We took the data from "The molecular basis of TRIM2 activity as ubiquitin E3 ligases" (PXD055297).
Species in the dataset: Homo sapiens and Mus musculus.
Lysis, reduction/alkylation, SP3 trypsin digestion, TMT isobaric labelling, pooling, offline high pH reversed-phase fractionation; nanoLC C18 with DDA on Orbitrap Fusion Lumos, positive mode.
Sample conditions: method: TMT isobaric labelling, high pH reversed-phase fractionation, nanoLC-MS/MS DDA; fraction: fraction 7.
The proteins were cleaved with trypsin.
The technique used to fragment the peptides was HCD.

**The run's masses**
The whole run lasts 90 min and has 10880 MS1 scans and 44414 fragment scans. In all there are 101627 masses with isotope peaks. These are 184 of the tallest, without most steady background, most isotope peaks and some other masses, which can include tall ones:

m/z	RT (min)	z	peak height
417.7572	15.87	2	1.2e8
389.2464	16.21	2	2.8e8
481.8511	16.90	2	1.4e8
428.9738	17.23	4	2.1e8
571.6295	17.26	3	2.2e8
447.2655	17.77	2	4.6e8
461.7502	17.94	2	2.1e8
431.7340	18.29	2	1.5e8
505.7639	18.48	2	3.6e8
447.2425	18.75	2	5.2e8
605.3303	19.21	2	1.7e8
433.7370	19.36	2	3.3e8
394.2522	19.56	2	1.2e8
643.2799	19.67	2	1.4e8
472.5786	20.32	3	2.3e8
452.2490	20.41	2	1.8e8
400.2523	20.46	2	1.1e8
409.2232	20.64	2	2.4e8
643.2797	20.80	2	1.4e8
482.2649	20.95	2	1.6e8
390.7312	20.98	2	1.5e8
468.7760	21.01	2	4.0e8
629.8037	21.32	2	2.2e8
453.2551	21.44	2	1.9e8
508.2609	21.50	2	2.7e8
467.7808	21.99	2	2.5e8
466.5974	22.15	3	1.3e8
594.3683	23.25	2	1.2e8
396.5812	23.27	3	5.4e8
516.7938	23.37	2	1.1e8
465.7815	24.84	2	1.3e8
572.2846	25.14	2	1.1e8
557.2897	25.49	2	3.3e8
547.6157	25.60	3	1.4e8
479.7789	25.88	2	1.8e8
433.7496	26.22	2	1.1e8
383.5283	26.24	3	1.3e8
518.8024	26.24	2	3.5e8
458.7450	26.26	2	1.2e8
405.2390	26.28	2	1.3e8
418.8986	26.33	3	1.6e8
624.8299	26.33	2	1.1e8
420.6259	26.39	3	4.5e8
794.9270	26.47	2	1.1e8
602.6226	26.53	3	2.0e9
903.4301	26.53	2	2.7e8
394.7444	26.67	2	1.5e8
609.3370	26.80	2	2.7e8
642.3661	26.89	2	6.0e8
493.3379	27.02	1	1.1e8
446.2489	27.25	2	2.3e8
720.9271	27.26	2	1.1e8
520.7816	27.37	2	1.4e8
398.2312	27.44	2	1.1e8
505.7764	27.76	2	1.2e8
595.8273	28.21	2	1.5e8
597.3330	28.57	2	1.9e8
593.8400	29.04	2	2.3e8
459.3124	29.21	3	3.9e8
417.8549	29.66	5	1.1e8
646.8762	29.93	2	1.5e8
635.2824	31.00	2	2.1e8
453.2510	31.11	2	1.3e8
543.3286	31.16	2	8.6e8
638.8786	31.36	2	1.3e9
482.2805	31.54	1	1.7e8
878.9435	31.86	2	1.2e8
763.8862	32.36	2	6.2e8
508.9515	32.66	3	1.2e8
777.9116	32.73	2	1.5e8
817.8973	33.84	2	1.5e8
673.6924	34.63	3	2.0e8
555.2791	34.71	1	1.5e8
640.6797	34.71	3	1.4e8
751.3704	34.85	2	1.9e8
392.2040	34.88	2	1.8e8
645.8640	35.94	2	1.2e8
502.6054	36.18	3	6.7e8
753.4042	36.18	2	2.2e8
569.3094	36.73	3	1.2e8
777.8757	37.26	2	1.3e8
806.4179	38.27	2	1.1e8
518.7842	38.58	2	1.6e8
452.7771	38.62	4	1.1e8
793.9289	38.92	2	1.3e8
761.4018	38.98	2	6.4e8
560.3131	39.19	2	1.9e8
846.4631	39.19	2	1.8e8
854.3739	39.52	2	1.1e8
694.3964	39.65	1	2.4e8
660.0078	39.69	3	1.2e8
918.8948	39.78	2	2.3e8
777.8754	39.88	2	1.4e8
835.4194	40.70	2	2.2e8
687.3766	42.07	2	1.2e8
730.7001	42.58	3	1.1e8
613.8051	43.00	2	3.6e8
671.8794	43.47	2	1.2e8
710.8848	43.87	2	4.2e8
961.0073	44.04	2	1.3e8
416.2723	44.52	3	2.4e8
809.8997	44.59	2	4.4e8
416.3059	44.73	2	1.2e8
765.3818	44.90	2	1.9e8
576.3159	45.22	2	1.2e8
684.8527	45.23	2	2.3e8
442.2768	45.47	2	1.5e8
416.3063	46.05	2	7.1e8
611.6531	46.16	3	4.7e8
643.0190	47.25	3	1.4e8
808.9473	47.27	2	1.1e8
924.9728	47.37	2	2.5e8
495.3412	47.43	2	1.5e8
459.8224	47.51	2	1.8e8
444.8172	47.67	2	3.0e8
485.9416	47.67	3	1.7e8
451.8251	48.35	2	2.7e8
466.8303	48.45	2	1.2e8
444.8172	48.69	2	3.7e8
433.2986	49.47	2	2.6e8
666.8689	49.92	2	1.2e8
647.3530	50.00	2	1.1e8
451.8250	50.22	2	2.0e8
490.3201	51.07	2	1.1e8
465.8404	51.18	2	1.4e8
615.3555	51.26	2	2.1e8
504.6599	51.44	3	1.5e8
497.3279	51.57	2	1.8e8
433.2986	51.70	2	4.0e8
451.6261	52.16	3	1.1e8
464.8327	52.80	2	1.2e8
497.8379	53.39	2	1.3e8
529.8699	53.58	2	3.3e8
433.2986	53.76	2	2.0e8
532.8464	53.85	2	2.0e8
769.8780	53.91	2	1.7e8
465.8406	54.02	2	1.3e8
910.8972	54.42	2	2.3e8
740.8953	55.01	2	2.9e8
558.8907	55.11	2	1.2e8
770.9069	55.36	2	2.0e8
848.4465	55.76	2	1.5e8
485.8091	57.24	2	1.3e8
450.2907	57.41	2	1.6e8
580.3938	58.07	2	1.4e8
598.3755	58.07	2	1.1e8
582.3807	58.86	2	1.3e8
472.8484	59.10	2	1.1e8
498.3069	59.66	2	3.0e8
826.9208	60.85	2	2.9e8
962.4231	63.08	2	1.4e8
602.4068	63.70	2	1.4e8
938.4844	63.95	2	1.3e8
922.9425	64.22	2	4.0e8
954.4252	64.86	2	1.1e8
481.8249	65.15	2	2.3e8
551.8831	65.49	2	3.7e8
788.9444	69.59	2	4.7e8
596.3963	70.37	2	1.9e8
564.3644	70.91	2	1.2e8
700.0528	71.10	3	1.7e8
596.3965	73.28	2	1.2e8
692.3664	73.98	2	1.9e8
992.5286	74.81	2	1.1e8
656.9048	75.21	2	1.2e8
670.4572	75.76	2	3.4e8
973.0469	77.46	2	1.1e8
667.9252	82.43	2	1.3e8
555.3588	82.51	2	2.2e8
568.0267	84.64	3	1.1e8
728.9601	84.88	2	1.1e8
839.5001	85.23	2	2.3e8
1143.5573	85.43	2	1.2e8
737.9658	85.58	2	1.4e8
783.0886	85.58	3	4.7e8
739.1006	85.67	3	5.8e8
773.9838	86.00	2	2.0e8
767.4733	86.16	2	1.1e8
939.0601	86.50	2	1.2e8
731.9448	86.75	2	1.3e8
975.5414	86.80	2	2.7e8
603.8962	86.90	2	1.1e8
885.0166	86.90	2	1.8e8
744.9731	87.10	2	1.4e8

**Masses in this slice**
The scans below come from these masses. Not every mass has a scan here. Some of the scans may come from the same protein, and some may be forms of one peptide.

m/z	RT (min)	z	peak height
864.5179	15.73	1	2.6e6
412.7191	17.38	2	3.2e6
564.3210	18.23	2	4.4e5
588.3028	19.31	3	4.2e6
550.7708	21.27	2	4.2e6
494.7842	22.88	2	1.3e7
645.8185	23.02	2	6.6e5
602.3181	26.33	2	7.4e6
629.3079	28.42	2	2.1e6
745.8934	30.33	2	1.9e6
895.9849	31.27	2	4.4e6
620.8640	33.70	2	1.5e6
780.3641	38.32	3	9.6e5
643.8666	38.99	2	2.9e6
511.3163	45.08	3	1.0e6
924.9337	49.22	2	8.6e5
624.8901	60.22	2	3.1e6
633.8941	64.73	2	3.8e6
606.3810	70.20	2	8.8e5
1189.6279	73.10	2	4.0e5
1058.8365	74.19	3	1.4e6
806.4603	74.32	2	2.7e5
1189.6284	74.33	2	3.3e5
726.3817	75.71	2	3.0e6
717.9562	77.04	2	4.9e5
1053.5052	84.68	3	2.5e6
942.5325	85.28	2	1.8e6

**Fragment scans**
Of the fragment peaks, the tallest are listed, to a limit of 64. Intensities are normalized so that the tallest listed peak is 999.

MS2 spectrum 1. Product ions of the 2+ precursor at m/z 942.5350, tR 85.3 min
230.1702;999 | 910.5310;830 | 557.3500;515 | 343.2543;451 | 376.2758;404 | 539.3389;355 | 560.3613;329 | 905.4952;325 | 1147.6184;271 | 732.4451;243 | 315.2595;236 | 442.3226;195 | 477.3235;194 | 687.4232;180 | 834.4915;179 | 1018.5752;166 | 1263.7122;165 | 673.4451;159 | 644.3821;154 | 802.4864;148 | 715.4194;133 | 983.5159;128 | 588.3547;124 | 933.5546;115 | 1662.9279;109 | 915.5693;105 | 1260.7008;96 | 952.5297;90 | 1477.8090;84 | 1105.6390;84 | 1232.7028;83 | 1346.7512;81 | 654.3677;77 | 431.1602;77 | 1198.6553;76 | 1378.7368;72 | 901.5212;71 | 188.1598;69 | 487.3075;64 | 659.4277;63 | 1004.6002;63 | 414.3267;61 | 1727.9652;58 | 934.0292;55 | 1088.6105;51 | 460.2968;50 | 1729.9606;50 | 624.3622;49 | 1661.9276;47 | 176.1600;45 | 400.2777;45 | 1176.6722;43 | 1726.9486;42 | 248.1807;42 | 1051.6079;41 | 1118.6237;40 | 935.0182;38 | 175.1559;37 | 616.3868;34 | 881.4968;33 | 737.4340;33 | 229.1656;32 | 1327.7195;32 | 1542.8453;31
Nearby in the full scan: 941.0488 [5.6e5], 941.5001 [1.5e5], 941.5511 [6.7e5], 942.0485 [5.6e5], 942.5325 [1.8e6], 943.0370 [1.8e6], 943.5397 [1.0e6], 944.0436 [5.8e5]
Top candidate: (tmt)-LVDSAW(kyn)LEIM(ox)TK(tmt) (prob. 90%)
Labelled peaks:
m/z 376.28: y1
m/z 477.32: y2
m/z 624.36: y3
m/z 1327.72: y9
m/z 343.25: b1
m/z 442.32: b2
m/z 557.35: b3
m/z 644.38: b4
m/z 715.42: b5
m/z 905.50: b6
m/z 1018.58: b7
m/z 1147.62: b8
m/z 1260.70: b9
m/z 460.30: y2-NH3
m/z 560.36: y3-CH4SO
m/z 673.45: y4-CH4SO
m/z 802.49: y5-CH4SO
m/z 915.57: y6-CH4SO
m/z 1105.64: y7-CH4SO
m/z 1263.71: y9-CH4SO
m/z 1378.74: y10-CH4SO
m/z 1477.81: y11-CH4SO
m/z 539.34: b3-H2O
m/z 315.26: a1
m/z 414.33: a2
m/z 616.39: a4
m/z 687.42: a5
m/z 1232.70: a9
m/z 910.53: parent-CH4SO++
m/z 230.17: tag ion

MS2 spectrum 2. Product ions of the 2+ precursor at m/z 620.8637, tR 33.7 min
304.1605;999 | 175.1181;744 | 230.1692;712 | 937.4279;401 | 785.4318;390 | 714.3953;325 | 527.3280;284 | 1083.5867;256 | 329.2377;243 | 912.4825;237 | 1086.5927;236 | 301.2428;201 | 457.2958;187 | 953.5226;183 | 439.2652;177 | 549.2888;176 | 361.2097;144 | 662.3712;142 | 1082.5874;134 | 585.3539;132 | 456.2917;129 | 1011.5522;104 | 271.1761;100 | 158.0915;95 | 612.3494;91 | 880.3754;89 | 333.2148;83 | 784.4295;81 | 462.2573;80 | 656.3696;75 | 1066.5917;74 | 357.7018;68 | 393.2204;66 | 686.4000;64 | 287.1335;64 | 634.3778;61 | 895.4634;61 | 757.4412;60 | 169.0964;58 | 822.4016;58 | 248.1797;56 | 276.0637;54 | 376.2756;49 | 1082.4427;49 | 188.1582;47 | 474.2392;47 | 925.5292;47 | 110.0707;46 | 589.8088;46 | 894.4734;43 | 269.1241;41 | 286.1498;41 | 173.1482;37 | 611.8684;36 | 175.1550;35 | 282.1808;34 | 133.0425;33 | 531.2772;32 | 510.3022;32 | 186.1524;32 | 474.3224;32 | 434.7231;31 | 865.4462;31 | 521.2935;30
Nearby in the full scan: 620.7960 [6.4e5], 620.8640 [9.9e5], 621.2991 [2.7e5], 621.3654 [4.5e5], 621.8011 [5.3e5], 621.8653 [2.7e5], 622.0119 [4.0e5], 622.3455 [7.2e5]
Top candidate: (tmt)-VQQEAPALR (prob. 99%)
Labelled peaks:
m/z 175.12: y1
m/z 456.29: y4
m/z 527.33: y5
m/z 656.37: y6
m/z 784.43: y7
m/z 912.48: y8
m/z 329.24: b1
m/z 457.30: b2
m/z 585.35: b3
m/z 714.40: b4
m/z 785.43: b5
m/z 953.52: b7
m/z 158.09: y1-NH3
m/z 271.18: y2-NH3
m/z 439.27: y4-NH3
m/z 510.30: y5-NH3
m/z 894.47: y8-H2O
m/z 895.46: y8-NH3
m/z 301.24: a1
m/z 686.40: a4
m/z 757.44: a5
m/z 925.53: a7
m/z 612.35: parent-NH3++
m/z 169.10: int(AP)
m/z 282.18: int(PAL)
m/z 230.17: tag ion

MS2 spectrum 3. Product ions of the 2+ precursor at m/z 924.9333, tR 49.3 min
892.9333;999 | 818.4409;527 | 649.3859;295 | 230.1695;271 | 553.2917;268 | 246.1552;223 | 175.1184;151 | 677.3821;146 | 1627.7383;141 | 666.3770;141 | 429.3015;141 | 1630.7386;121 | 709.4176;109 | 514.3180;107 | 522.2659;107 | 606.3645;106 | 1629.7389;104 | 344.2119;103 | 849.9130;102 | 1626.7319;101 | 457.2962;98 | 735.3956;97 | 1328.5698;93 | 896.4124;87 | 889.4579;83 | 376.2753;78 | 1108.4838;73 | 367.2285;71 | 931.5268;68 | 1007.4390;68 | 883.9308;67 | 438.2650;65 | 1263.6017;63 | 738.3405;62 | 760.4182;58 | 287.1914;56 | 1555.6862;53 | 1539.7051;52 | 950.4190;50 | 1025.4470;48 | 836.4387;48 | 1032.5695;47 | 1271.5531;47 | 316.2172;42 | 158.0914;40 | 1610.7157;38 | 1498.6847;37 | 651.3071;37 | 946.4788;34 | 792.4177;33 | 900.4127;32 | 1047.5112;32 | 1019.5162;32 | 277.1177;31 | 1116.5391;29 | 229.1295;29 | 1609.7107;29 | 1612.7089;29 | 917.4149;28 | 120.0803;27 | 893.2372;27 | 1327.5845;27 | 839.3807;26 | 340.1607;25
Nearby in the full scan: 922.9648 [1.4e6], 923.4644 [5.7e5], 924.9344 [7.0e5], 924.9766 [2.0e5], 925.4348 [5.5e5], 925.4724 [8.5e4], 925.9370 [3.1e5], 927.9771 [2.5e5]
Top candidate: (tmt)-GGLGYM(ox)EGTSEFEAR (prob. 99%)
Labelled peaks:
m/z 175.12: y1
m/z 246.16: y2
m/z 522.27: y4
m/z 651.31: y5
m/z 738.34: y6
m/z 839.38: y7
m/z 896.41: y8
m/z 1025.45: y9
m/z 287.19: b1
m/z 344.21: b2
m/z 457.30: b3
m/z 514.32: b4
m/z 677.38: b5
m/z 158.09: y1-NH3
m/z 229.13: y2-NH3
m/z 1007.44: y9-H2O
m/z 1108.48: y10-CH4SO
m/z 1271.55: y11-CH4SO
m/z 1328.57: y12-CH4SO
m/z 1498.68: y14-CH4SO
m/z 760.42: b6-CH4SO
m/z 889.46: b7-CH4SO
m/z 946.48: b8-CH4SO
m/z 1263.60: b11-CH4SO
m/z 1539.71: b13-CH4SO
m/z 316.22: a2
m/z 429.30: a3
m/z 649.39: a5
m/z 892.93: parent-CH4SO++
m/z 120.08: imm F
m/z 230.17: tag ion

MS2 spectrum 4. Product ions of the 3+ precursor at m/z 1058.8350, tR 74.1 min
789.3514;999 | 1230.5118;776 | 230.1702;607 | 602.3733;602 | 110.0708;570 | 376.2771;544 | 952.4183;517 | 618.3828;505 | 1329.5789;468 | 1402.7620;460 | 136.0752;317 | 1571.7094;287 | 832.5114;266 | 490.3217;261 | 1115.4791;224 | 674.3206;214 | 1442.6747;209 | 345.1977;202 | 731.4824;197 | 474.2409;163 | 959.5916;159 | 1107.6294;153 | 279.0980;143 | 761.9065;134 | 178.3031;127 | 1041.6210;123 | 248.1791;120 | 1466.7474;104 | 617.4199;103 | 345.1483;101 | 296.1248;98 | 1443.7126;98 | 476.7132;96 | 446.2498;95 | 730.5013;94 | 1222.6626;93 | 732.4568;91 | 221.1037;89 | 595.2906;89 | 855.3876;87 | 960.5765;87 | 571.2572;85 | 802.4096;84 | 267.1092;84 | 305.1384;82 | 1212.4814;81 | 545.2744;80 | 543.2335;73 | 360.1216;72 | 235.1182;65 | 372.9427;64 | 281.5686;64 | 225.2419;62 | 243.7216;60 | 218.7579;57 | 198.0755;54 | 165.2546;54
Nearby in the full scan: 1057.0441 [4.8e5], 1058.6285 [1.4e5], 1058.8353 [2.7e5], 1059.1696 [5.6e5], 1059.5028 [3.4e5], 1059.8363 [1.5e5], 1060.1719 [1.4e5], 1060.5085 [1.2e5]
Top candidate: (tmt)-DEAEDYYDVIEHPM(ox)DFQTIQNK(tmt) (prob. 99%)
Labelled peaks:
m/z 376.28: y1
m/z 490.32: y2
m/z 618.38: y3
m/z 832.51: y5
m/z 960.58: y6
m/z 1107.63: y7
m/z 1222.66: y8
m/z 1466.75: y10
m/z 802.41: y11++
m/z 345.20: b1
m/z 474.24: b2
m/z 545.27: b3
m/z 674.32: b4
m/z 789.35: b5
m/z 952.42: b6
m/z 1115.48: b7
m/z 1230.51: b8
m/z 1329.58: b9
m/z 1442.67: b10
m/z 1571.71: b11
m/z 1402.76: y10-CH4SO
m/z 1212.48: b8-H2O
m/z 446.25: a2
m/z 235.12: int(HP)
m/z 267.11: int(EH)
m/z 279.10: int(DY)
m/z 360.12: int(PM(ox)D)
m/z 110.07: imm H
m/z 136.08: imm Y
m/z 230.17: tag ion

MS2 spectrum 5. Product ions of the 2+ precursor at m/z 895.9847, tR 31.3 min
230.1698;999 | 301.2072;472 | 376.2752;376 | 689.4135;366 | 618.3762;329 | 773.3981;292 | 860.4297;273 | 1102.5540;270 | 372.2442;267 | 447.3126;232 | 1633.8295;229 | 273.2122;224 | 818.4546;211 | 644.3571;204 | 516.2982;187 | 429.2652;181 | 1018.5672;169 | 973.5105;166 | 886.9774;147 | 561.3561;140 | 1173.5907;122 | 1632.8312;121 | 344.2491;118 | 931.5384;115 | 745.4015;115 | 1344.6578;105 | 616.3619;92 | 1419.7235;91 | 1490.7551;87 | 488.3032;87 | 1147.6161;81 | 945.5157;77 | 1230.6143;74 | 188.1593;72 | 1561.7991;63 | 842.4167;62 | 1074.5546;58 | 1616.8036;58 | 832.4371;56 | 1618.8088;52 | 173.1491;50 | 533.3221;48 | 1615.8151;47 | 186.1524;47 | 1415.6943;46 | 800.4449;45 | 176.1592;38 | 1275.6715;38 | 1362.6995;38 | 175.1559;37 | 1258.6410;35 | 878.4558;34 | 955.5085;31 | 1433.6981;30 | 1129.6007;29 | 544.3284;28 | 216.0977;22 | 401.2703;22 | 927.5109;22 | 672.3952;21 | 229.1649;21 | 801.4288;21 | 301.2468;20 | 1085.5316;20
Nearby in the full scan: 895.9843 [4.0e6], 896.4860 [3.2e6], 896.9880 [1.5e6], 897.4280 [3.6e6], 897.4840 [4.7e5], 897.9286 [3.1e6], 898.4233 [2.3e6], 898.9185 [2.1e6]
Top candidate: (tmt)-AAGSQESLEAGNAK(tmt) (prob. 99%)
Labelled peaks:
m/z 376.28: y1
m/z 447.31: y2
m/z 561.36: y3
m/z 618.38: y4
m/z 689.41: y5
m/z 818.45: y6
m/z 931.54: y7
m/z 1018.57: y8
m/z 1147.62: y9
m/z 1275.67: y10
m/z 1362.70: y11
m/z 1419.72: y12
m/z 1490.76: y13
m/z 301.21: b1
m/z 372.24: b2
m/z 429.27: b3
m/z 516.30: b4
m/z 644.36: b5
m/z 773.40: b6
m/z 860.43: b7
m/z 973.51: b8
m/z 1102.55: b9
m/z 1173.59: b10
m/z 1230.61: b11
m/z 1344.66: b12
m/z 1415.69: b13
m/z 544.33: y3-NH3
m/z 800.44: y6-H2O
m/z 801.43: y6-NH3
m/z 1129.60: y9-H2O
m/z 1258.64: y10-NH3
m/z 842.42: b7-H2O
m/z 955.51: b8-H2O
m/z 1085.53: b9-NH3
m/z 273.21: a1
m/z 344.25: a2
m/z 401.27: a3
m/z 488.30: a4
m/z 616.36: a5
m/z 745.40: a6
m/z 832.44: a7
m/z 945.52: a8
m/z 1074.55: a9
m/z 886.98: parent-H2O++
m/z 216.10: int(SQ)
m/z 230.17: tag ion

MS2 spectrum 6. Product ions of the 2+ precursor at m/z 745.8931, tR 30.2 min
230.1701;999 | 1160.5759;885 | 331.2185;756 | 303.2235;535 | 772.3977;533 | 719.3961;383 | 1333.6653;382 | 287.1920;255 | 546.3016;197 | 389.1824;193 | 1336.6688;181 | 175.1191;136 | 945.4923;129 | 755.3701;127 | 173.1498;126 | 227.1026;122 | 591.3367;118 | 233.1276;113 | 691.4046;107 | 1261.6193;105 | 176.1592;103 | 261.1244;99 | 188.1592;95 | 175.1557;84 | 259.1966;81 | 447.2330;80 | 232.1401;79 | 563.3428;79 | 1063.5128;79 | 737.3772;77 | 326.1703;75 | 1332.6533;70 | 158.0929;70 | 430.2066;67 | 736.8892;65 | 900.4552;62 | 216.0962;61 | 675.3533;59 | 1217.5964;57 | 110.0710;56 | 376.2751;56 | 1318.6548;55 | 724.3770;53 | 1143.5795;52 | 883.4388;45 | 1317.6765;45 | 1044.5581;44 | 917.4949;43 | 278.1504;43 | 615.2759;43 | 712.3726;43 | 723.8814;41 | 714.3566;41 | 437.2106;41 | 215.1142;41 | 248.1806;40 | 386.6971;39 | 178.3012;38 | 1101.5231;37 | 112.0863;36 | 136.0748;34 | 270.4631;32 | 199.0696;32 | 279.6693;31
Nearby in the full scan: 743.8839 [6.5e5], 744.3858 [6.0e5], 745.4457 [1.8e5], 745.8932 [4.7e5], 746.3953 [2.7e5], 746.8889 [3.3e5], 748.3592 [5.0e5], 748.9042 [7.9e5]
Top candidate: (tmt)-TPYQPEVSQGR (prob. 99%)
Labelled peaks:
m/z 175.12: y1
m/z 232.14: y2
m/z 447.23: y4
m/z 546.30: y5
m/z 675.35: y6
m/z 772.40: y7
m/z 386.70: y7++
m/z 900.46: y8
m/z 1063.51: y9
m/z 1160.58: y10
m/z 331.22: b1
m/z 591.34: b3
m/z 719.40: b4
m/z 945.49: b6
m/z 1044.56: b7
m/z 158.09: y1-NH3
m/z 215.11: y2-NH3
m/z 430.21: y4-NH3
m/z 755.37: y7-NH3
m/z 883.44: y8-NH3
m/z 303.22: a1
m/z 563.34: a3
m/z 691.40: a4
m/z 917.49: a6
m/z 736.89: parent-H2O++
m/z 737.38: parent-NH3++
m/z 227.10: int(PE)
m/z 233.13: int(PY-CO)
m/z 261.12: int(PY)
m/z 326.17: int(PEV)
m/z 389.18: int(PYQ)
m/z 615.28: int(PYQPE)
m/z 112.09: imm R-NH3
m/z 136.07: imm Y
m/z 230.17: tag ion

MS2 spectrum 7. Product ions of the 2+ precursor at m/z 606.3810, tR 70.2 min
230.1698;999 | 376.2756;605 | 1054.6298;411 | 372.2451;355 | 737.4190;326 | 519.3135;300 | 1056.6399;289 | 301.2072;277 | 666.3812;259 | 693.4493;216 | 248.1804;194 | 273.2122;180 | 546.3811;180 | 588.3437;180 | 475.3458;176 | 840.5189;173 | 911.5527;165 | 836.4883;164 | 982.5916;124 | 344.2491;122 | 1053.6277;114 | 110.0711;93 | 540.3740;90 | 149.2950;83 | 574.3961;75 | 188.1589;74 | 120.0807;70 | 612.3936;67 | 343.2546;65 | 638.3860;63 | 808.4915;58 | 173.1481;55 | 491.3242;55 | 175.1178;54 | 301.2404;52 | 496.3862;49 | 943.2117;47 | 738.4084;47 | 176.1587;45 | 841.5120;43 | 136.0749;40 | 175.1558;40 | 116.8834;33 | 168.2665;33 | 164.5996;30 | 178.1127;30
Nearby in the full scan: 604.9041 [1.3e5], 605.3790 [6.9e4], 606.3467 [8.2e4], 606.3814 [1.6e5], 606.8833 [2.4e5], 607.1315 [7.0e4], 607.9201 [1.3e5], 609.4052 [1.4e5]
Top candidate: (tmt)-AAFFAVK(tmt) (prob. 99%)
Labelled peaks:
m/z 376.28: y1
m/z 475.35: y2
m/z 546.38: y3
m/z 693.45: y4
m/z 840.52: y5
m/z 911.55: y6
m/z 301.21: b1
m/z 372.25: b2
m/z 519.31: b3
m/z 666.38: b4
m/z 737.42: b5
m/z 836.49: b6
m/z 273.21: a1
m/z 344.25: a2
m/z 638.39: a4
m/z 808.49: a6
m/z 120.08: imm F
m/z 230.17: tag ion

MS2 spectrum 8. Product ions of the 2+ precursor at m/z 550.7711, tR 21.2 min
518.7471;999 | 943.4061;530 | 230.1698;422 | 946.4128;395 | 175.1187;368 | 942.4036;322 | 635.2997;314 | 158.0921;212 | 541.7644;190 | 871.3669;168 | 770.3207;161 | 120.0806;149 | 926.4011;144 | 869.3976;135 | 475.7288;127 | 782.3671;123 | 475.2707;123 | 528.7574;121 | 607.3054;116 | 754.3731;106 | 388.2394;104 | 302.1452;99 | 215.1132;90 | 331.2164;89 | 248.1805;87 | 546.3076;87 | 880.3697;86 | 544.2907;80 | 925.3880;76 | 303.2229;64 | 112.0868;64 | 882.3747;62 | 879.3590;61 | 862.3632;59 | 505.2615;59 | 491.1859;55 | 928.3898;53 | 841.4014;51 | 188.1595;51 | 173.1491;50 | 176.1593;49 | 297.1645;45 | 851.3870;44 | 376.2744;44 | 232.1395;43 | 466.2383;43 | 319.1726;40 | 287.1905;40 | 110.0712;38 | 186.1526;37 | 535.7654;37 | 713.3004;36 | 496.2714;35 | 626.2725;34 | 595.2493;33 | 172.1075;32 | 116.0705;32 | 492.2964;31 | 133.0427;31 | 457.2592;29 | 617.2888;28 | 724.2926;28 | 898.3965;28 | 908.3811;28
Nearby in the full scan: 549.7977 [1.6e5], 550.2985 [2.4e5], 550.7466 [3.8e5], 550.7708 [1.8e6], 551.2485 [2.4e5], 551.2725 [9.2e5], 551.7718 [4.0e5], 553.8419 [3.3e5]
Top candidate: (tmt)-TGSC(cam)FSGR (prob. 99%)
Labelled peaks:
m/z 175.12: y1
m/z 232.14: y2
m/z 319.17: y3
m/z 466.24: y4
m/z 626.27: y5
m/z 713.30: y6
m/z 770.32: y7
m/z 331.22: b1
m/z 388.24: b2
m/z 475.27: b3
m/z 635.30: b4
m/z 782.37: b5
m/z 869.40: b6
m/z 158.09: y1-NH3
m/z 215.11: y2-NH3
m/z 302.15: y3-NH3
m/z 457.26: b3-H2O
m/z 617.29: b4-H2O
m/z 851.39: b6-H2O
m/z 303.22: a1
m/z 607.31: a4
m/z 754.37: a5
m/z 841.40: a6
m/z 541.76: parent-H2O++
m/z 112.09: imm R-NH3
m/z 120.08: imm F
m/z 133.04: imm C(cam)
m/z 230.17: tag ion

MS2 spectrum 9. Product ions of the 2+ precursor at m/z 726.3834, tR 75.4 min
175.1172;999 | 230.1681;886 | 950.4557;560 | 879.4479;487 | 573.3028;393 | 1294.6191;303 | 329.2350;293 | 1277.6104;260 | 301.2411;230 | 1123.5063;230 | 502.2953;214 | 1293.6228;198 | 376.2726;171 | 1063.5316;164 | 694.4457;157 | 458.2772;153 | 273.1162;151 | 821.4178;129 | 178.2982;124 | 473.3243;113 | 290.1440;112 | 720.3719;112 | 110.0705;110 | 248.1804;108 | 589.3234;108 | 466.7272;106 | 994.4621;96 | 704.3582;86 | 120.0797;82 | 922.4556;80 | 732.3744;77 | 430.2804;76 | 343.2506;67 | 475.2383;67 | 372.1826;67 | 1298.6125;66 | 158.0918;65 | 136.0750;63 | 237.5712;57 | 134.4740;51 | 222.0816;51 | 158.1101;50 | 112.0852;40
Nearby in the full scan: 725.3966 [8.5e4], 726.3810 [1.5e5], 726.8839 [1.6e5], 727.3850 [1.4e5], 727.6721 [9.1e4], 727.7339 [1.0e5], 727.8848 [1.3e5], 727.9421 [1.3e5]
Top candidate: (tmt)-VEDFTELVDR (prob. 99%)
Labelled peaks:
m/z 175.12: y1
m/z 290.14: y2
m/z 502.30: y4
m/z 732.37: y6
m/z 879.45: y7
m/z 994.46: y8
m/z 1123.51: y9
m/z 329.24: b1
m/z 458.28: b2
m/z 573.30: b3
m/z 720.37: b4
m/z 821.42: b5
m/z 950.46: b6
m/z 1063.53: b7
m/z 158.09: y1-NH3
m/z 273.12: y2-NH3
m/z 372.18: y3-NH3
m/z 301.24: a1
m/z 430.28: a2
m/z 112.09: imm R-NH3
m/z 120.08: imm F
m/z 230.17: tag ion

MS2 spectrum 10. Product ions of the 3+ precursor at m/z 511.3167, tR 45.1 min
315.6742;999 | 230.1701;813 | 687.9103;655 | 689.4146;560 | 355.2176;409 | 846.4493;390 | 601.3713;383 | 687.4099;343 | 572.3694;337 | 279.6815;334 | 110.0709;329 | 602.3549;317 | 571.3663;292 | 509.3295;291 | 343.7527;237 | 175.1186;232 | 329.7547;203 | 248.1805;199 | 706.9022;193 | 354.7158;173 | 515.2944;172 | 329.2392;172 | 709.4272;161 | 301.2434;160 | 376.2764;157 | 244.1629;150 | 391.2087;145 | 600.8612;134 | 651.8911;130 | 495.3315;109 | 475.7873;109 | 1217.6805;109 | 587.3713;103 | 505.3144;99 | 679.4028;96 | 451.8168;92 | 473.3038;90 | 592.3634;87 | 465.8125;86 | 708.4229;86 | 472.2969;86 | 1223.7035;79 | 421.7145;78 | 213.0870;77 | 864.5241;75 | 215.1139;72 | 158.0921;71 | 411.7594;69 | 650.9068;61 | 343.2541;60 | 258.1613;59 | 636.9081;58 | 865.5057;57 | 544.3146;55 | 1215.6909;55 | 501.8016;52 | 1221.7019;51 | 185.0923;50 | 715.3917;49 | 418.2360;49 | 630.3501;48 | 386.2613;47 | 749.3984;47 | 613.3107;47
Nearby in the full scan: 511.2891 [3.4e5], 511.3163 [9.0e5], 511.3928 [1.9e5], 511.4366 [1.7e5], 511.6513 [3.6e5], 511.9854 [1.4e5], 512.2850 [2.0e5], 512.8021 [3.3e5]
Top candidate: (tmt)-VK(tmt)PFSPSVGR (prob. 99%)
Labelled peaks:
m/z 175.12: y1
m/z 515.29: y5
m/z 749.40: y7
m/z 846.45: y8
m/z 602.35: y9++
m/z 329.24: b1
m/z 343.75: b2++
m/z 465.81: b4++
m/z 509.33: b5++
m/z 601.37: b7++
m/z 650.91: b8++
m/z 158.09: y1-NH3
m/z 215.11: y2-NH3
m/z 592.36: b7-H2O++
m/z 301.24: a1
m/z 505.31: parent-H2O+++
m/z 689.41: int(K(tmt)PFS)
m/z 230.17: tag ion

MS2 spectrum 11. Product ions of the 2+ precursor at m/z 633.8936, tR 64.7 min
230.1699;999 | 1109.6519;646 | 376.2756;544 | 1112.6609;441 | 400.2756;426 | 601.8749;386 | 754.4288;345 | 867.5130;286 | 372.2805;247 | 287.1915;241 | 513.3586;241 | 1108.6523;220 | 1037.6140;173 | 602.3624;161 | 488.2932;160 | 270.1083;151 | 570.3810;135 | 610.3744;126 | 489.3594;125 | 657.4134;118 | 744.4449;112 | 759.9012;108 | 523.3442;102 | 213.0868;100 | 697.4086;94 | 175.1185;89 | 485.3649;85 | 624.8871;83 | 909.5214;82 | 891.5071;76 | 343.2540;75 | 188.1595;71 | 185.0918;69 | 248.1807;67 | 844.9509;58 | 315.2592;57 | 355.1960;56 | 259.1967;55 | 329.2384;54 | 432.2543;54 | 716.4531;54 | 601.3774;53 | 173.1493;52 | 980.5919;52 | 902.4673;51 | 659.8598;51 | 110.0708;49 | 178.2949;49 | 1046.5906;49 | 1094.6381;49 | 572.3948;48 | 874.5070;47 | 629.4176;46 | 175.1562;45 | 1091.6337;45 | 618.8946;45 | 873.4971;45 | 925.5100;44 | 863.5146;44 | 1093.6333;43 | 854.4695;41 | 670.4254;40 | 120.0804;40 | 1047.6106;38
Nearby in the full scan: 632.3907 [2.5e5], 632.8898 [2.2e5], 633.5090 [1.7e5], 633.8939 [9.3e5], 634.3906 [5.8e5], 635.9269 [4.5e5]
Top candidate: (tmt)-GLLGSSFK(tmt) (prob. 99%)
Labelled peaks:
m/z 376.28: y1
m/z 523.34: y2
m/z 610.37: y3
m/z 697.41: y4
m/z 754.43: y5
m/z 867.51: y6
m/z 980.59: y7
m/z 287.19: b1
m/z 400.28: b2
m/z 513.36: b3
m/z 570.38: b4
m/z 657.41: b5
m/z 744.44: b6
m/z 891.51: b7
m/z 873.50: b7-H2O
m/z 259.20: a1
m/z 372.28: a2
m/z 485.36: a3
m/z 629.42: a5
m/z 716.45: a6
m/z 863.51: a7
m/z 624.89: parent-H2O++
m/z 120.08: imm F
m/z 230.17: tag ion
m/z 874.51: b7-H2O isotope

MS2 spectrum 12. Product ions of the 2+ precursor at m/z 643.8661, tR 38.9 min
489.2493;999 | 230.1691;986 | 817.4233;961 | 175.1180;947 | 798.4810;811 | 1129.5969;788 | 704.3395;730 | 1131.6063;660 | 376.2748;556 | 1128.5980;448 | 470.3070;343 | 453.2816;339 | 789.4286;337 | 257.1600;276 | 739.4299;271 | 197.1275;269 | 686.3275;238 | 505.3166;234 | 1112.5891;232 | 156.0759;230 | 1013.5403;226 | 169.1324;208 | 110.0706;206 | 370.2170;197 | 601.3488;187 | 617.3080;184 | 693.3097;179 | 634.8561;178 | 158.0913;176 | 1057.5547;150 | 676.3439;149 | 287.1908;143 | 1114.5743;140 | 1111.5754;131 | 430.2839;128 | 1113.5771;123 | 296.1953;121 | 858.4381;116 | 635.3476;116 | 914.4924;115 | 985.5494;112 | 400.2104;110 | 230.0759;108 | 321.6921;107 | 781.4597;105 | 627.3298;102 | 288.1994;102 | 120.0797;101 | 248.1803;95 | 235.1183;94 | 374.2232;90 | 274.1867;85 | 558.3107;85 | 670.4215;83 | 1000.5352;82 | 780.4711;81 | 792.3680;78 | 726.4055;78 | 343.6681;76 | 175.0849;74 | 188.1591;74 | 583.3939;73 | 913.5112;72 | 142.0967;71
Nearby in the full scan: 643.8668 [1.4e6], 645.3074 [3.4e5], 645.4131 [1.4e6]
Top candidate: (tmt)-GSDQSLPVVR (prob. 99%)
Labelled peaks:
m/z 175.12: y1
m/z 274.19: y2
m/z 470.31: y4
m/z 583.39: y5
m/z 670.42: y6
m/z 798.48: y7
m/z 913.51: y8
m/z 1000.54: y9
m/z 287.19: b1
m/z 374.22: b2
m/z 489.25: b3
m/z 617.31: b4
m/z 704.34: b5
m/z 817.42: b6
m/z 1013.54: b8
m/z 158.09: y1-NH3
m/z 257.16: y2-NH3
m/z 453.28: y4-NH3
m/z 780.47: y7-H2O
m/z 781.46: y7-NH3
m/z 686.33: b5-H2O
m/z 676.34: a5
m/z 789.43: a6
m/z 985.55: a8
m/z 634.86: parent-H2O++
m/z 635.35: parent-NH3++
m/z 169.13: int(PV-CO)
m/z 197.13: int(PV)
m/z 296.20: int(PVV)
m/z 230.17: tag ion

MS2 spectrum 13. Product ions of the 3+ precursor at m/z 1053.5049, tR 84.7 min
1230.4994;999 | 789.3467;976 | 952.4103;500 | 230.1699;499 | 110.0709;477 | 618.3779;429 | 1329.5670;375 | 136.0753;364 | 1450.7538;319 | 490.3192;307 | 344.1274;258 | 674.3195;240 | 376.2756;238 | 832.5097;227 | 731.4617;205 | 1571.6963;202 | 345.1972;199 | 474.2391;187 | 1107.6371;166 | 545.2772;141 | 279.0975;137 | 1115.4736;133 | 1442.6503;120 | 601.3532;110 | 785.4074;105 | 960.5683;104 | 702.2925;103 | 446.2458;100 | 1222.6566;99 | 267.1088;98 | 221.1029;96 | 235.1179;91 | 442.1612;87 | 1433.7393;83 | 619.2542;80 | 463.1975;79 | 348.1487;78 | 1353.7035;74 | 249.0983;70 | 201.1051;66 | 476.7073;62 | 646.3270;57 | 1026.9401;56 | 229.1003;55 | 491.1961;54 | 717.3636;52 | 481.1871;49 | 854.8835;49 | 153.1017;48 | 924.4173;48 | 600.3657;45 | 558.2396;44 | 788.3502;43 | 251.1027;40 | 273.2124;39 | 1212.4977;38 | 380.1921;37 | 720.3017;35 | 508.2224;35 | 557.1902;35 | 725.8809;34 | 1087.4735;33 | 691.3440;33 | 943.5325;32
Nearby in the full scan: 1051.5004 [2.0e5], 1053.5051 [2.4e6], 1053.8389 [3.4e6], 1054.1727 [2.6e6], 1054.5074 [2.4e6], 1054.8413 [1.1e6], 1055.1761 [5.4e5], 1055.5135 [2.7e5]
Compared with scan 4, the neutral mass is about 15.99 Da lighter. Shared peaks include that scan's b11, y1, y2, y3, y5, y6, y7 and y8. Shifted by that mass: that scan's y10 to 1450.75.
Top candidate: (tmt)-DEAEDYYDVIEHPMDFQTIQNK(tmt) (prob. 99%)
Labelled peaks:
m/z 376.28: y1
m/z 490.32: y2
m/z 618.38: y3
m/z 731.46: y4
m/z 832.51: y5
m/z 960.57: y6
m/z 1107.64: y7
m/z 1222.66: y8
m/z 1353.70: y9
m/z 1450.75: y10
m/z 725.88: y10++
m/z 345.20: b1
m/z 474.24: b2
m/z 545.28: b3
m/z 674.32: b4
m/z 789.35: b5
m/z 952.41: b6
m/z 1115.47: b7
m/z 1230.50: b8
m/z 1329.57: b9
m/z 1442.65: b10
m/z 1571.70: b11
m/z 854.88: b12++
m/z 600.37: y3-H2O
m/z 601.35: y3-NH3
m/z 943.53: y6-NH3
m/z 1433.74: y10-NH3
m/z 717.36: y10-NH3++
m/z 785.41: y11-H2O++
m/z 1212.50: b8-H2O
m/z 446.25: a2
m/z 646.33: a4
m/z 924.42: a6
m/z 1087.47: a7
m/z 201.11: int(PM-CO)
m/z 229.10: int(PM)
m/z 235.12: int(HP)
m/z 249.10: int(EH-H2O)
m/z 251.10: int(DY-CO)
m/z 267.11: int(EH)
m/z 279.10: int(DY)
m/z 344.13: int(PMD)
m/z 380.19: int(IEH)
m/z 442.16: int(DYY)
m/z 481.19: int(HPMD)
m/z 491.20: int(PMDF)
m/z 557.19: int(DYYD)
m/z 619.25: int(PMDFQ)
m/z 720.30: int(PMDFQT)
m/z 110.07: imm H
m/z 136.08: imm Y
m/z 230.17: tag ion

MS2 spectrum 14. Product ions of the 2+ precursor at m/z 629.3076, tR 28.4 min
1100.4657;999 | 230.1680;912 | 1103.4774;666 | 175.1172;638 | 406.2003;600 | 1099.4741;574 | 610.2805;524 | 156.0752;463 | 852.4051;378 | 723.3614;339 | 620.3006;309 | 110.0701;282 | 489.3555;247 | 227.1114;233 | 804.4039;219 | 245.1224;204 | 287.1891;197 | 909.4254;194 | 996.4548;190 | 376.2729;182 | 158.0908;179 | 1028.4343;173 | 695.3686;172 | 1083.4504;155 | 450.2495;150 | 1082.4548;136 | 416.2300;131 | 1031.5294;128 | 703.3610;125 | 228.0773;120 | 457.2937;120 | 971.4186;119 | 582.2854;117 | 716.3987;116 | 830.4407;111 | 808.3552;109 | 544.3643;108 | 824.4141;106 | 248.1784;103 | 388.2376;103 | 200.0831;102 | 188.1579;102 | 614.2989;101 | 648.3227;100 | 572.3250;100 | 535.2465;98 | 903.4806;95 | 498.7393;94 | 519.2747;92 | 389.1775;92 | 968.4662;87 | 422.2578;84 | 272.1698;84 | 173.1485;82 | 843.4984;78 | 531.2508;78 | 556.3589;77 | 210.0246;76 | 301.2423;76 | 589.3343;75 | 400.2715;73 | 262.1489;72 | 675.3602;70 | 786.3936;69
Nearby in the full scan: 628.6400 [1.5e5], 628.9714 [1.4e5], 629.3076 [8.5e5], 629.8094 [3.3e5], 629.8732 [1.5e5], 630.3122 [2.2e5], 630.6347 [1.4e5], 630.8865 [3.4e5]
Top candidate: (tmt)-GYC(cam)IEGSSR (prob. 99%)
Labelled peaks:
m/z 175.12: y1
m/z 262.15: y2
m/z 406.20: y4
m/z 535.25: y5
m/z 648.32: y6
m/z 808.36: y7
m/z 971.42: y8
m/z 287.19: b1
m/z 450.25: b2
m/z 610.28: b3
m/z 723.36: b4
m/z 852.41: b5
m/z 909.43: b6
m/z 996.45: b7
m/z 158.09: y1-NH3
m/z 245.12: y2-NH3
m/z 389.18: y4-NH3
m/z 422.26: a2
m/z 582.29: a3
m/z 695.37: a4
m/z 824.41: a5
m/z 968.47: a7
m/z 620.30: parent-H2O++
m/z 230.17: tag ion

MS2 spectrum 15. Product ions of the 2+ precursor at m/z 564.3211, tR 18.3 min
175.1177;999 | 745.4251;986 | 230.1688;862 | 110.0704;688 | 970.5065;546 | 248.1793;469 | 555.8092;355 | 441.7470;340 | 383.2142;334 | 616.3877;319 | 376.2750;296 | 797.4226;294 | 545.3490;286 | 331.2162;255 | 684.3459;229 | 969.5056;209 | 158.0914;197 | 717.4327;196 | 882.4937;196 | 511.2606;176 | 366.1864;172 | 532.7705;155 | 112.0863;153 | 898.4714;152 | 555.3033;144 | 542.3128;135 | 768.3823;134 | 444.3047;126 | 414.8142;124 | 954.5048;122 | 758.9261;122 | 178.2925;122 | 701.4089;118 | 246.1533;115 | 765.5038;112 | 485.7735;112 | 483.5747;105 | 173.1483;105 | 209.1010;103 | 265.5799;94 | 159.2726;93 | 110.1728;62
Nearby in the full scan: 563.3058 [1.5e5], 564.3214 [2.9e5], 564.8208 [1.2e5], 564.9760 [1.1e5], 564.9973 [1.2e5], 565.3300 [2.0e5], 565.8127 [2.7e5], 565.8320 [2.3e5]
Top candidate: (tmt)-TLTAEHAR (prob. 99%)
Labelled peaks:
m/z 175.12: y1
m/z 246.15: y2
m/z 383.21: y3
m/z 684.35: y6
m/z 797.42: y7
m/z 331.22: b1
m/z 444.30: b2
m/z 545.35: b3
m/z 616.39: b4
m/z 745.43: b5
m/z 882.49: b6
m/z 441.75: b6++
m/z 158.09: y1-NH3
m/z 366.19: y3-NH3
m/z 717.43: a5
m/z 555.81: parent-NH3++
m/z 209.10: int(HA)
m/z 110.07: imm H
m/z 112.09: imm R-NH3
m/z 230.17: tag ion

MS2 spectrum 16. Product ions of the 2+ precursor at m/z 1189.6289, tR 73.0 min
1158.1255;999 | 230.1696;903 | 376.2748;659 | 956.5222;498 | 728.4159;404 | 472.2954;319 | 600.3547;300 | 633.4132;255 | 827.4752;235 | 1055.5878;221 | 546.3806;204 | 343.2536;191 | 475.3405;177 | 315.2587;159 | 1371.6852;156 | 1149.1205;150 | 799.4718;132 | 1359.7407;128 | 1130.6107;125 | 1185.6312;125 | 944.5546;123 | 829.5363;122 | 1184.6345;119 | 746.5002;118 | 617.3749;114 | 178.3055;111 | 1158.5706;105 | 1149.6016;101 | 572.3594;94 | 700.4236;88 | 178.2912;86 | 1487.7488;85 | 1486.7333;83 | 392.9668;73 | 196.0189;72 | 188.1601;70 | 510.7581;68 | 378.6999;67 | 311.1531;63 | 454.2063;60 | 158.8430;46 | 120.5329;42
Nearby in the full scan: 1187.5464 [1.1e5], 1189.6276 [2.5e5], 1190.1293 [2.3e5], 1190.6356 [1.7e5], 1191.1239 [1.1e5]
Top candidate: (tmt)-IEQQVEVEADDM(ox)ISAVK(tmt) (prob. 99%)
Labelled peaks:
m/z 376.27: y1
m/z 475.34: y2
m/z 546.38: y3
m/z 633.41: y4
m/z 746.50: y5
m/z 343.25: b1
m/z 472.30: b2
m/z 600.35: b3
m/z 728.42: b4
m/z 827.48: b5
m/z 956.52: b6
m/z 1055.59: b7
m/z 1184.63: b8
m/z 829.54: y6-CH4SO
m/z 944.55: y7-CH4SO
m/z 315.26: a1
m/z 572.36: a3
m/z 230.17: tag ion
m/z 1185.63: b8 isotope

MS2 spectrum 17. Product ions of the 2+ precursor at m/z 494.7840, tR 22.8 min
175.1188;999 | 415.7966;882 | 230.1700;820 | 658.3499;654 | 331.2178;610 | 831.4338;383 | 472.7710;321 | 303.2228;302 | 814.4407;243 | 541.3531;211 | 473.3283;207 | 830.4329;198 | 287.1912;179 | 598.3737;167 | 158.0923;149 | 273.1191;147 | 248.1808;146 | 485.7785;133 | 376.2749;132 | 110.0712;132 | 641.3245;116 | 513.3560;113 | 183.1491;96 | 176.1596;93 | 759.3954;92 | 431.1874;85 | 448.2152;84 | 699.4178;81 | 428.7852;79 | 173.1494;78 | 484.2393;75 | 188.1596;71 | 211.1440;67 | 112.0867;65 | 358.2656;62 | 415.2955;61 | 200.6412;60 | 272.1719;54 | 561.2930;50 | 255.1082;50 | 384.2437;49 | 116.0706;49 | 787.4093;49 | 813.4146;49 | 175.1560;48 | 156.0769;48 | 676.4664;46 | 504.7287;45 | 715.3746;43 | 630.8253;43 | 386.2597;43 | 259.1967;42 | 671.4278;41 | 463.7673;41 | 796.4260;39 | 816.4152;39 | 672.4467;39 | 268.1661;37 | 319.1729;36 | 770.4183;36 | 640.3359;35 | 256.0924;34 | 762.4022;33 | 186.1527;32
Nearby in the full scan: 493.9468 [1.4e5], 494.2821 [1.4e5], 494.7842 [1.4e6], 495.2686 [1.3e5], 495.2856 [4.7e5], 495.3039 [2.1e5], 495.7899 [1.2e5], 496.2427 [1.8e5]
Top candidate: (tmt)-TPIGTDR (prob. 98%)
Labelled peaks:
m/z 175.12: y1
m/z 448.22: y4
m/z 561.29: y5
m/z 658.35: y6
m/z 331.22: b1
m/z 541.35: b3
m/z 598.37: b4
m/z 699.42: b5
m/z 814.44: b6
m/z 158.09: y1-NH3
m/z 273.12: y2-NH3
m/z 431.19: y4-NH3
m/z 640.34: y6-H2O
m/z 641.32: y6-NH3
m/z 796.43: b6-H2O
m/z 303.22: a1
m/z 513.36: a3
m/z 671.43: a5
m/z 485.78: parent-H2O++
m/z 183.15: int(PI-CO)
m/z 211.14: int(PI)
m/z 268.17: int(PIG)
m/z 484.24: int(PIGTD)
m/z 112.09: imm R-NH3
m/z 230.17: tag ion

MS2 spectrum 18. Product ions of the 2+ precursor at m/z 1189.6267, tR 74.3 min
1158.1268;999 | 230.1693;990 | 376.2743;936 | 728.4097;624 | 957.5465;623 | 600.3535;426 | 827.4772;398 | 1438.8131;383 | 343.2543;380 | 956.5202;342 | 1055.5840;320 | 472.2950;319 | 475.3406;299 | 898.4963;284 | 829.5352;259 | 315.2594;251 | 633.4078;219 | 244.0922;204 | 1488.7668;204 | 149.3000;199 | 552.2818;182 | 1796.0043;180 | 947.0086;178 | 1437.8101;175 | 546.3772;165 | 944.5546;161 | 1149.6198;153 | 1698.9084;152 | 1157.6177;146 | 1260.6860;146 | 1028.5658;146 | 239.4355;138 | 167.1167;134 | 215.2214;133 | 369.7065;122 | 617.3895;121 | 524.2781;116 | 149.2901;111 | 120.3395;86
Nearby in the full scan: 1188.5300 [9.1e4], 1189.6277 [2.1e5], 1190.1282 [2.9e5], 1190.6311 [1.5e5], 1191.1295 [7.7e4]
Same precursor as scan 16. Shared peaks include that scan's b4, b5, b6, b7, y1, y2, y3 and y4.
Top candidate: (tmt)-IEQQVEVEADDM(ox)ISAVK(tmt) (prob. 99%)
Labelled peaks:
m/z 376.27: y1
m/z 475.34: y2
m/z 546.38: y3
m/z 633.41: y4
m/z 343.25: b1
m/z 472.30: b2
m/z 600.35: b3
m/z 728.41: b4
m/z 827.48: b5
m/z 956.52: b6
m/z 1055.58: b7
m/z 829.54: y6-CH4SO
m/z 944.55: y7-CH4SO
m/z 315.26: a1
m/z 1157.62: parent-CH4SO++
m/z 230.17: tag ion

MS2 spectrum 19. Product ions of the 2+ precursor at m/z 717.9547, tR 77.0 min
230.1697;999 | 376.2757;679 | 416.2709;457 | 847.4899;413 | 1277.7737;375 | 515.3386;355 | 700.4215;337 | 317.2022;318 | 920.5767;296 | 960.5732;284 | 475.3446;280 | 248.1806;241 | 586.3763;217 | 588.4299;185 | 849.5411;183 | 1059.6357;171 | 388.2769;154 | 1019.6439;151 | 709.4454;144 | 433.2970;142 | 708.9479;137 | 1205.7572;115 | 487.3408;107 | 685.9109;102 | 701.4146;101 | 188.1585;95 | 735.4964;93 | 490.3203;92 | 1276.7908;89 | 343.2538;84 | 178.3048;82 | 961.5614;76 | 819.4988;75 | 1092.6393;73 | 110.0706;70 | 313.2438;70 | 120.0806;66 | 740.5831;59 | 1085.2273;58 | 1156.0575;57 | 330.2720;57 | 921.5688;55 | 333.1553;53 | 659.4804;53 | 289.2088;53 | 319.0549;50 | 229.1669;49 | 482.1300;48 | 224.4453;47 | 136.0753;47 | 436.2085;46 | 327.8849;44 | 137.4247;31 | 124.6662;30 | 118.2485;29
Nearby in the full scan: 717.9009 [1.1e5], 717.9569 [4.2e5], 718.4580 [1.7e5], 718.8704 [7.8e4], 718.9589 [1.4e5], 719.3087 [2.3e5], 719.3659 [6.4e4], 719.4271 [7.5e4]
Top candidate: (tmt)-SVVANFIVK(tmt) (prob. 99%)
Labelled peaks:
m/z 376.28: y1
m/z 475.34: y2
m/z 588.43: y3
m/z 735.50: y4
m/z 849.54: y5
m/z 920.58: y6
m/z 1019.64: y7
m/z 317.20: b1
m/z 416.27: b2
m/z 515.34: b3
m/z 586.38: b4
m/z 700.42: b5
m/z 847.49: b6
m/z 960.57: b7
m/z 1059.64: b8
m/z 289.21: a1
m/z 388.28: a2
m/z 487.34: a3
m/z 708.95: parent-H2O++
m/z 709.45: parent-NH3++
m/z 333.16: int(ANF)
m/z 120.08: imm F
m/z 230.17: tag ion

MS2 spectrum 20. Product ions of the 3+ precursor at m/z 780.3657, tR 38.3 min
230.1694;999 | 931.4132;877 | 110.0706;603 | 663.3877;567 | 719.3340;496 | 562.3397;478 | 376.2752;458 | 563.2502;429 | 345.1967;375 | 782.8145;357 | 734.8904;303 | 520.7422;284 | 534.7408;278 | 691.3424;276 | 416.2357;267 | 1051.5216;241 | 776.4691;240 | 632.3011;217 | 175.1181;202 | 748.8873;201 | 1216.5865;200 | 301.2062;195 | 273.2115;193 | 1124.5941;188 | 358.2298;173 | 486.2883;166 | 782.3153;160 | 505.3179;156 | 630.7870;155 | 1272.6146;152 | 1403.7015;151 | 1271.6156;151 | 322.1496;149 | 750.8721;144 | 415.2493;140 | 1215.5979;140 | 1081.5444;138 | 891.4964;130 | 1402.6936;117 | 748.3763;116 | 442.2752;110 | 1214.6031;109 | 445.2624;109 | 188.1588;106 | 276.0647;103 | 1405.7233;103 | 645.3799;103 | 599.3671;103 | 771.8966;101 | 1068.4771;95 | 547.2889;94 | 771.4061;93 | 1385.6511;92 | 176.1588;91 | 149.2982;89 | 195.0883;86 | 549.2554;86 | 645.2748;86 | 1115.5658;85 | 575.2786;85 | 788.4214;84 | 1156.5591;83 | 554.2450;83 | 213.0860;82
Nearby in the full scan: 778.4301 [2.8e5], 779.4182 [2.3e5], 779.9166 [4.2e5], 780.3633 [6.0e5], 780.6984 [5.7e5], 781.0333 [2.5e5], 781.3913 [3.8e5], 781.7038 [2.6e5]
Top candidate: (tmt)-ANC(cam)GSPDHGYC(cam)DLTGEK(tmt) (prob. 99%)
Labelled peaks:
m/z 376.28: y1
m/z 505.32: y2
m/z 562.34: y3
m/z 663.39: y4
m/z 776.47: y5
m/z 891.50: y6
m/z 1051.52: y7
m/z 1271.62: y9
m/z 301.21: b1
m/z 415.25: b2
m/z 575.28: b3
m/z 632.30: b4
m/z 719.33: b5
m/z 931.41: b7
m/z 1068.48: b8
m/z 534.74: b8++
m/z 563.25: b9++
m/z 782.32: b12++
m/z 645.38: y4-H2O
m/z 554.25: b9-H2O++
m/z 273.21: a1
m/z 547.29: a3
m/z 691.34: a5
m/z 195.09: int(HG)
m/z 213.09: int(PD)
m/z 276.06: int(C(cam)D)
m/z 110.07: imm H
m/z 230.17: tag ion
m/z 1272.61: y9 isotope

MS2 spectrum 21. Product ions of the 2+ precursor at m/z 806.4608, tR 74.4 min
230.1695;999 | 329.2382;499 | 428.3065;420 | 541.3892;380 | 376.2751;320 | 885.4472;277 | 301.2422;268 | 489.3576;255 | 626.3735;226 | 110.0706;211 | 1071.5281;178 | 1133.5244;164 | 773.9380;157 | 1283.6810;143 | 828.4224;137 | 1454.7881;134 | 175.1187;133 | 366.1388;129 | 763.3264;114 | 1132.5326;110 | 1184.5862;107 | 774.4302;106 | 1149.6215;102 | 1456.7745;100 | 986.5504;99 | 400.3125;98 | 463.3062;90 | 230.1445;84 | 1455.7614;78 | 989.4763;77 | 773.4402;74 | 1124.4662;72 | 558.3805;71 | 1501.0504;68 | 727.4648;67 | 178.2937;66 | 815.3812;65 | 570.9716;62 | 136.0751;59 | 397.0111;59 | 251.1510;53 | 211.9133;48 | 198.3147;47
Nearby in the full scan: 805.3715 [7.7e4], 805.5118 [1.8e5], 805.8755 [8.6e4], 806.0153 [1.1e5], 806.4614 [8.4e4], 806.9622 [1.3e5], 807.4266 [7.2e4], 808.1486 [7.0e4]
Top candidate: (tmt)-VVLWGSDYSK(tmt) (prob. 99%)
Labelled peaks:
m/z 376.28: y1
m/z 463.31: y2
m/z 626.37: y3
m/z 828.42: y5
m/z 885.45: y6
m/z 1071.53: y7
m/z 1283.68: y9
m/z 329.24: b1
m/z 428.31: b2
m/z 541.39: b3
m/z 727.46: b4
m/z 986.55: b7
m/z 1149.62: b8
m/z 301.24: a1
m/z 400.31: a2
m/z 136.08: imm Y
m/z 230.17: tag ion

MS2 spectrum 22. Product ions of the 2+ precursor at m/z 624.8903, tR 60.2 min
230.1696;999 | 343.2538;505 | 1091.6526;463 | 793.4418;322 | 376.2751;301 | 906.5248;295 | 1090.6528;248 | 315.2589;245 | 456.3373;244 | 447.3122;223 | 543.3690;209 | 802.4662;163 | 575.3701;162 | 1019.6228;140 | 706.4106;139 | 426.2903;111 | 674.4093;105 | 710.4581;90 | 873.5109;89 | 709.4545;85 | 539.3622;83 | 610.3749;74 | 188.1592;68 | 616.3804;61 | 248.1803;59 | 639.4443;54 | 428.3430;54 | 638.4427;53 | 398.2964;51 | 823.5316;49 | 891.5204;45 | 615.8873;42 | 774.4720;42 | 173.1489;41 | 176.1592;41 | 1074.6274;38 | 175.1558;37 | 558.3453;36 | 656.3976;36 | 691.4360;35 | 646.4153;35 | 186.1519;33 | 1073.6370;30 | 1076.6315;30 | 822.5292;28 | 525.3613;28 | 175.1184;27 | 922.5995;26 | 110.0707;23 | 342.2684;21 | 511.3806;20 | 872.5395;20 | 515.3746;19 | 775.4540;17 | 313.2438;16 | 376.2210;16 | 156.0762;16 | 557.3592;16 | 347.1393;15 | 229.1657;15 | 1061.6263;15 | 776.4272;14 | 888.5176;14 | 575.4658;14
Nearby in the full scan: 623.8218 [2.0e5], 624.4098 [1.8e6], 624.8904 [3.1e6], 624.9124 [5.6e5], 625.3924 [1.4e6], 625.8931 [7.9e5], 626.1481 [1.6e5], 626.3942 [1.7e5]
Top candidate: (tmt)-LLSMQAK(tmt) (prob. 99%)
Labelled peaks:
m/z 376.28: y1
m/z 447.31: y2
m/z 575.37: y3
m/z 706.41: y4
m/z 793.44: y5
m/z 906.52: y6
m/z 343.25: b1
m/z 456.34: b2
m/z 543.37: b3
m/z 674.41: b4
m/z 802.47: b5
m/z 873.51: b6
m/z 557.36: y3-H2O
m/z 558.35: y3-NH3
m/z 888.52: y6-H2O
m/z 525.36: b3-H2O
m/z 656.40: b4-H2O
m/z 315.26: a1
m/z 428.34: a2
m/z 515.37: a3
m/z 646.42: a4
m/z 774.47: a5
m/z 615.89: parent-H2O++
m/z 616.38: parent-NH3++
m/z 347.14: int(SMQ)
m/z 230.17: tag ion

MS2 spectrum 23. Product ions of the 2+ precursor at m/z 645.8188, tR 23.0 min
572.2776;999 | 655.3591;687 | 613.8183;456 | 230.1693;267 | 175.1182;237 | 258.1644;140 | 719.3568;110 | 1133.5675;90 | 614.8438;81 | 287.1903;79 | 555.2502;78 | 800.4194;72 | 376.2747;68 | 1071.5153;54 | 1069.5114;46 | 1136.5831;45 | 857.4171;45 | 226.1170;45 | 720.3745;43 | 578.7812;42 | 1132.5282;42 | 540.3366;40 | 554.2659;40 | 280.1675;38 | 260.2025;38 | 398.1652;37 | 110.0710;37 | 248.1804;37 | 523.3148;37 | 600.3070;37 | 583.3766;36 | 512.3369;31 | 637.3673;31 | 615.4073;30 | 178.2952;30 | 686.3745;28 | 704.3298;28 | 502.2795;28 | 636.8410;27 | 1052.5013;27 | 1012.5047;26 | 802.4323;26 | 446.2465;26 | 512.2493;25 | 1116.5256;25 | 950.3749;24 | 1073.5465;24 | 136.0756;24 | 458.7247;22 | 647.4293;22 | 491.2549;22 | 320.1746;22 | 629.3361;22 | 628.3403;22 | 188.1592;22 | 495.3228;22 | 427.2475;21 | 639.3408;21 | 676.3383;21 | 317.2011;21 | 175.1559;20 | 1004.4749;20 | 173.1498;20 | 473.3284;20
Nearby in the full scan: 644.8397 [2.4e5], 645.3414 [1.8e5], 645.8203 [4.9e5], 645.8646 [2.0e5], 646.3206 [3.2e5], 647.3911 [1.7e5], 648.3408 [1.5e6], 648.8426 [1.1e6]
Top candidate: (tmt)-GM(ox)GLDPQGDR (prob. 90%)
Labelled peaks:
m/z 175.12: y1
m/z 572.28: y5
m/z 857.42: y8
m/z 287.19: b1
m/z 491.25: b3
m/z 719.36: b5
m/z 1116.53: b9
m/z 554.27: y5-H2O
m/z 555.25: y5-NH3
m/z 427.25: b3-CH4SO
m/z 540.34: b4-CH4SO
m/z 655.36: b5-CH4SO
m/z 613.82: parent-CH4SO++
m/z 398.17: int(DPQG)
m/z 230.17: tag ion

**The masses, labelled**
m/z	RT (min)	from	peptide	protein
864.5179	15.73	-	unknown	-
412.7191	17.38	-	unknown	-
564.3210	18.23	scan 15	(tmt)-TLTAEHAR	Dennd11
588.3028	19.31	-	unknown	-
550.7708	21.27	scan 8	(tmt)-TGSC(cam)FSGR	Atrnl1
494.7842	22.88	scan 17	(tmt)-TPIGTDR	Baz1b
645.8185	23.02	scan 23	(tmt)-GM(ox)GLDPQGDR	Dennd11
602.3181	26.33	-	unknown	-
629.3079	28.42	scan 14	(tmt)-GYC(cam)IEGSSR	Atrnl1
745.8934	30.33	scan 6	(tmt)-TPYQPEVSQGR	Gldc
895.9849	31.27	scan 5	(tmt)-AAGSQESLEAGNAK(tmt)	Pds5a
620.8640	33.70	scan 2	(tmt)-VQQEAPALR	Ddx28
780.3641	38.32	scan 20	(tmt)-ANC(cam)GSPDHGYC(cam)DLTGEK(tmt)	Atrnl1
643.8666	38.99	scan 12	(tmt)-GSDQSLPVVR	Ddx28
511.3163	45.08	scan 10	(tmt)-VK(tmt)PFSPSVGR	Atrnl1
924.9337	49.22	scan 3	(tmt)-GGLGYM(ox)EGTSEFEAR	Baz1b
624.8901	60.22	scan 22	(tmt)-LLSMQAK(tmt)	Baz1b
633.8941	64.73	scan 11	(tmt)-GLLGSSFK(tmt)	Gldc
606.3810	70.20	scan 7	(tmt)-AAFFAVK(tmt)	Gldc
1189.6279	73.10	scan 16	(tmt)-IEQQVEVEADDM(ox)ISAVK(tmt)	Baz1b
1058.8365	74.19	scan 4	(tmt)-DEAEDYYDVIEHPM(ox)DFQTIQNK(tmt)	Baz1b
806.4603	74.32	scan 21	(tmt)-VVLWGSDYSK(tmt)	Eml2
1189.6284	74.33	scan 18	(tmt)-IEQQVEVEADDM(ox)ISAVK(tmt)	Baz1b
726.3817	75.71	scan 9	(tmt)-VEDFTELVDR	Gldc
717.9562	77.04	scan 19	(tmt)-SVVANFIVK(tmt)	Pds5a
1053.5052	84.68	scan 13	(tmt)-DEAEDYYDVIEHPMDFQTIQNK(tmt)	Baz1b
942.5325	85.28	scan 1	(tmt)-LVDSAW(kyn)LEIM(ox)TK(tmt)	Baz1b

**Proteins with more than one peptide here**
- Scans 1, 3, 4, 13, 16, 17, 18 and 22: 6 peptides of Tyrosine-protein kinase BAZ1B (Baz1b, Q9Z277). These scans cover residues 102-113, 828-844, 848-854, 902-908, 1069-1083 and 1367-1388 of its 1479 residues.
- Scans 2 and 12: 2 peptides of Probable ATP-dependent RNA helicase DDX28 (Ddx28, Q9CWT6). These scans cover residues 28-37 and 112-120 of its 540 residues.
- Scans 5 and 19: 2 peptides of Sister chromatid cohesion protein PDS5 homolog A (Pds5a, Q6A026). These scans cover residues 796-804 and 1297-1310 of its 1332 residues.
- Scans 6, 7, 9 and 11: 4 peptides of Glycine dehydrogenase (decarboxylating), mitochondrial (Gldc, Q91W43). These scans cover residues 167-177, 278-287, 336-342 and 512-519 of its 1025 residues.
- Scans 8, 10, 14 and 20: 4 peptides of Attractin-like protein 1 (Atrnl1, Q6A051). These scans cover residues 65-72, 250-266, 295-304 and 969-977 of its 1378 residues.
- Scans 15 and 23: 2 peptides of DENN domain-containing protein 11 (Dennd11, Q3UHG7). These scans cover residues 414-431 of its 455 residues.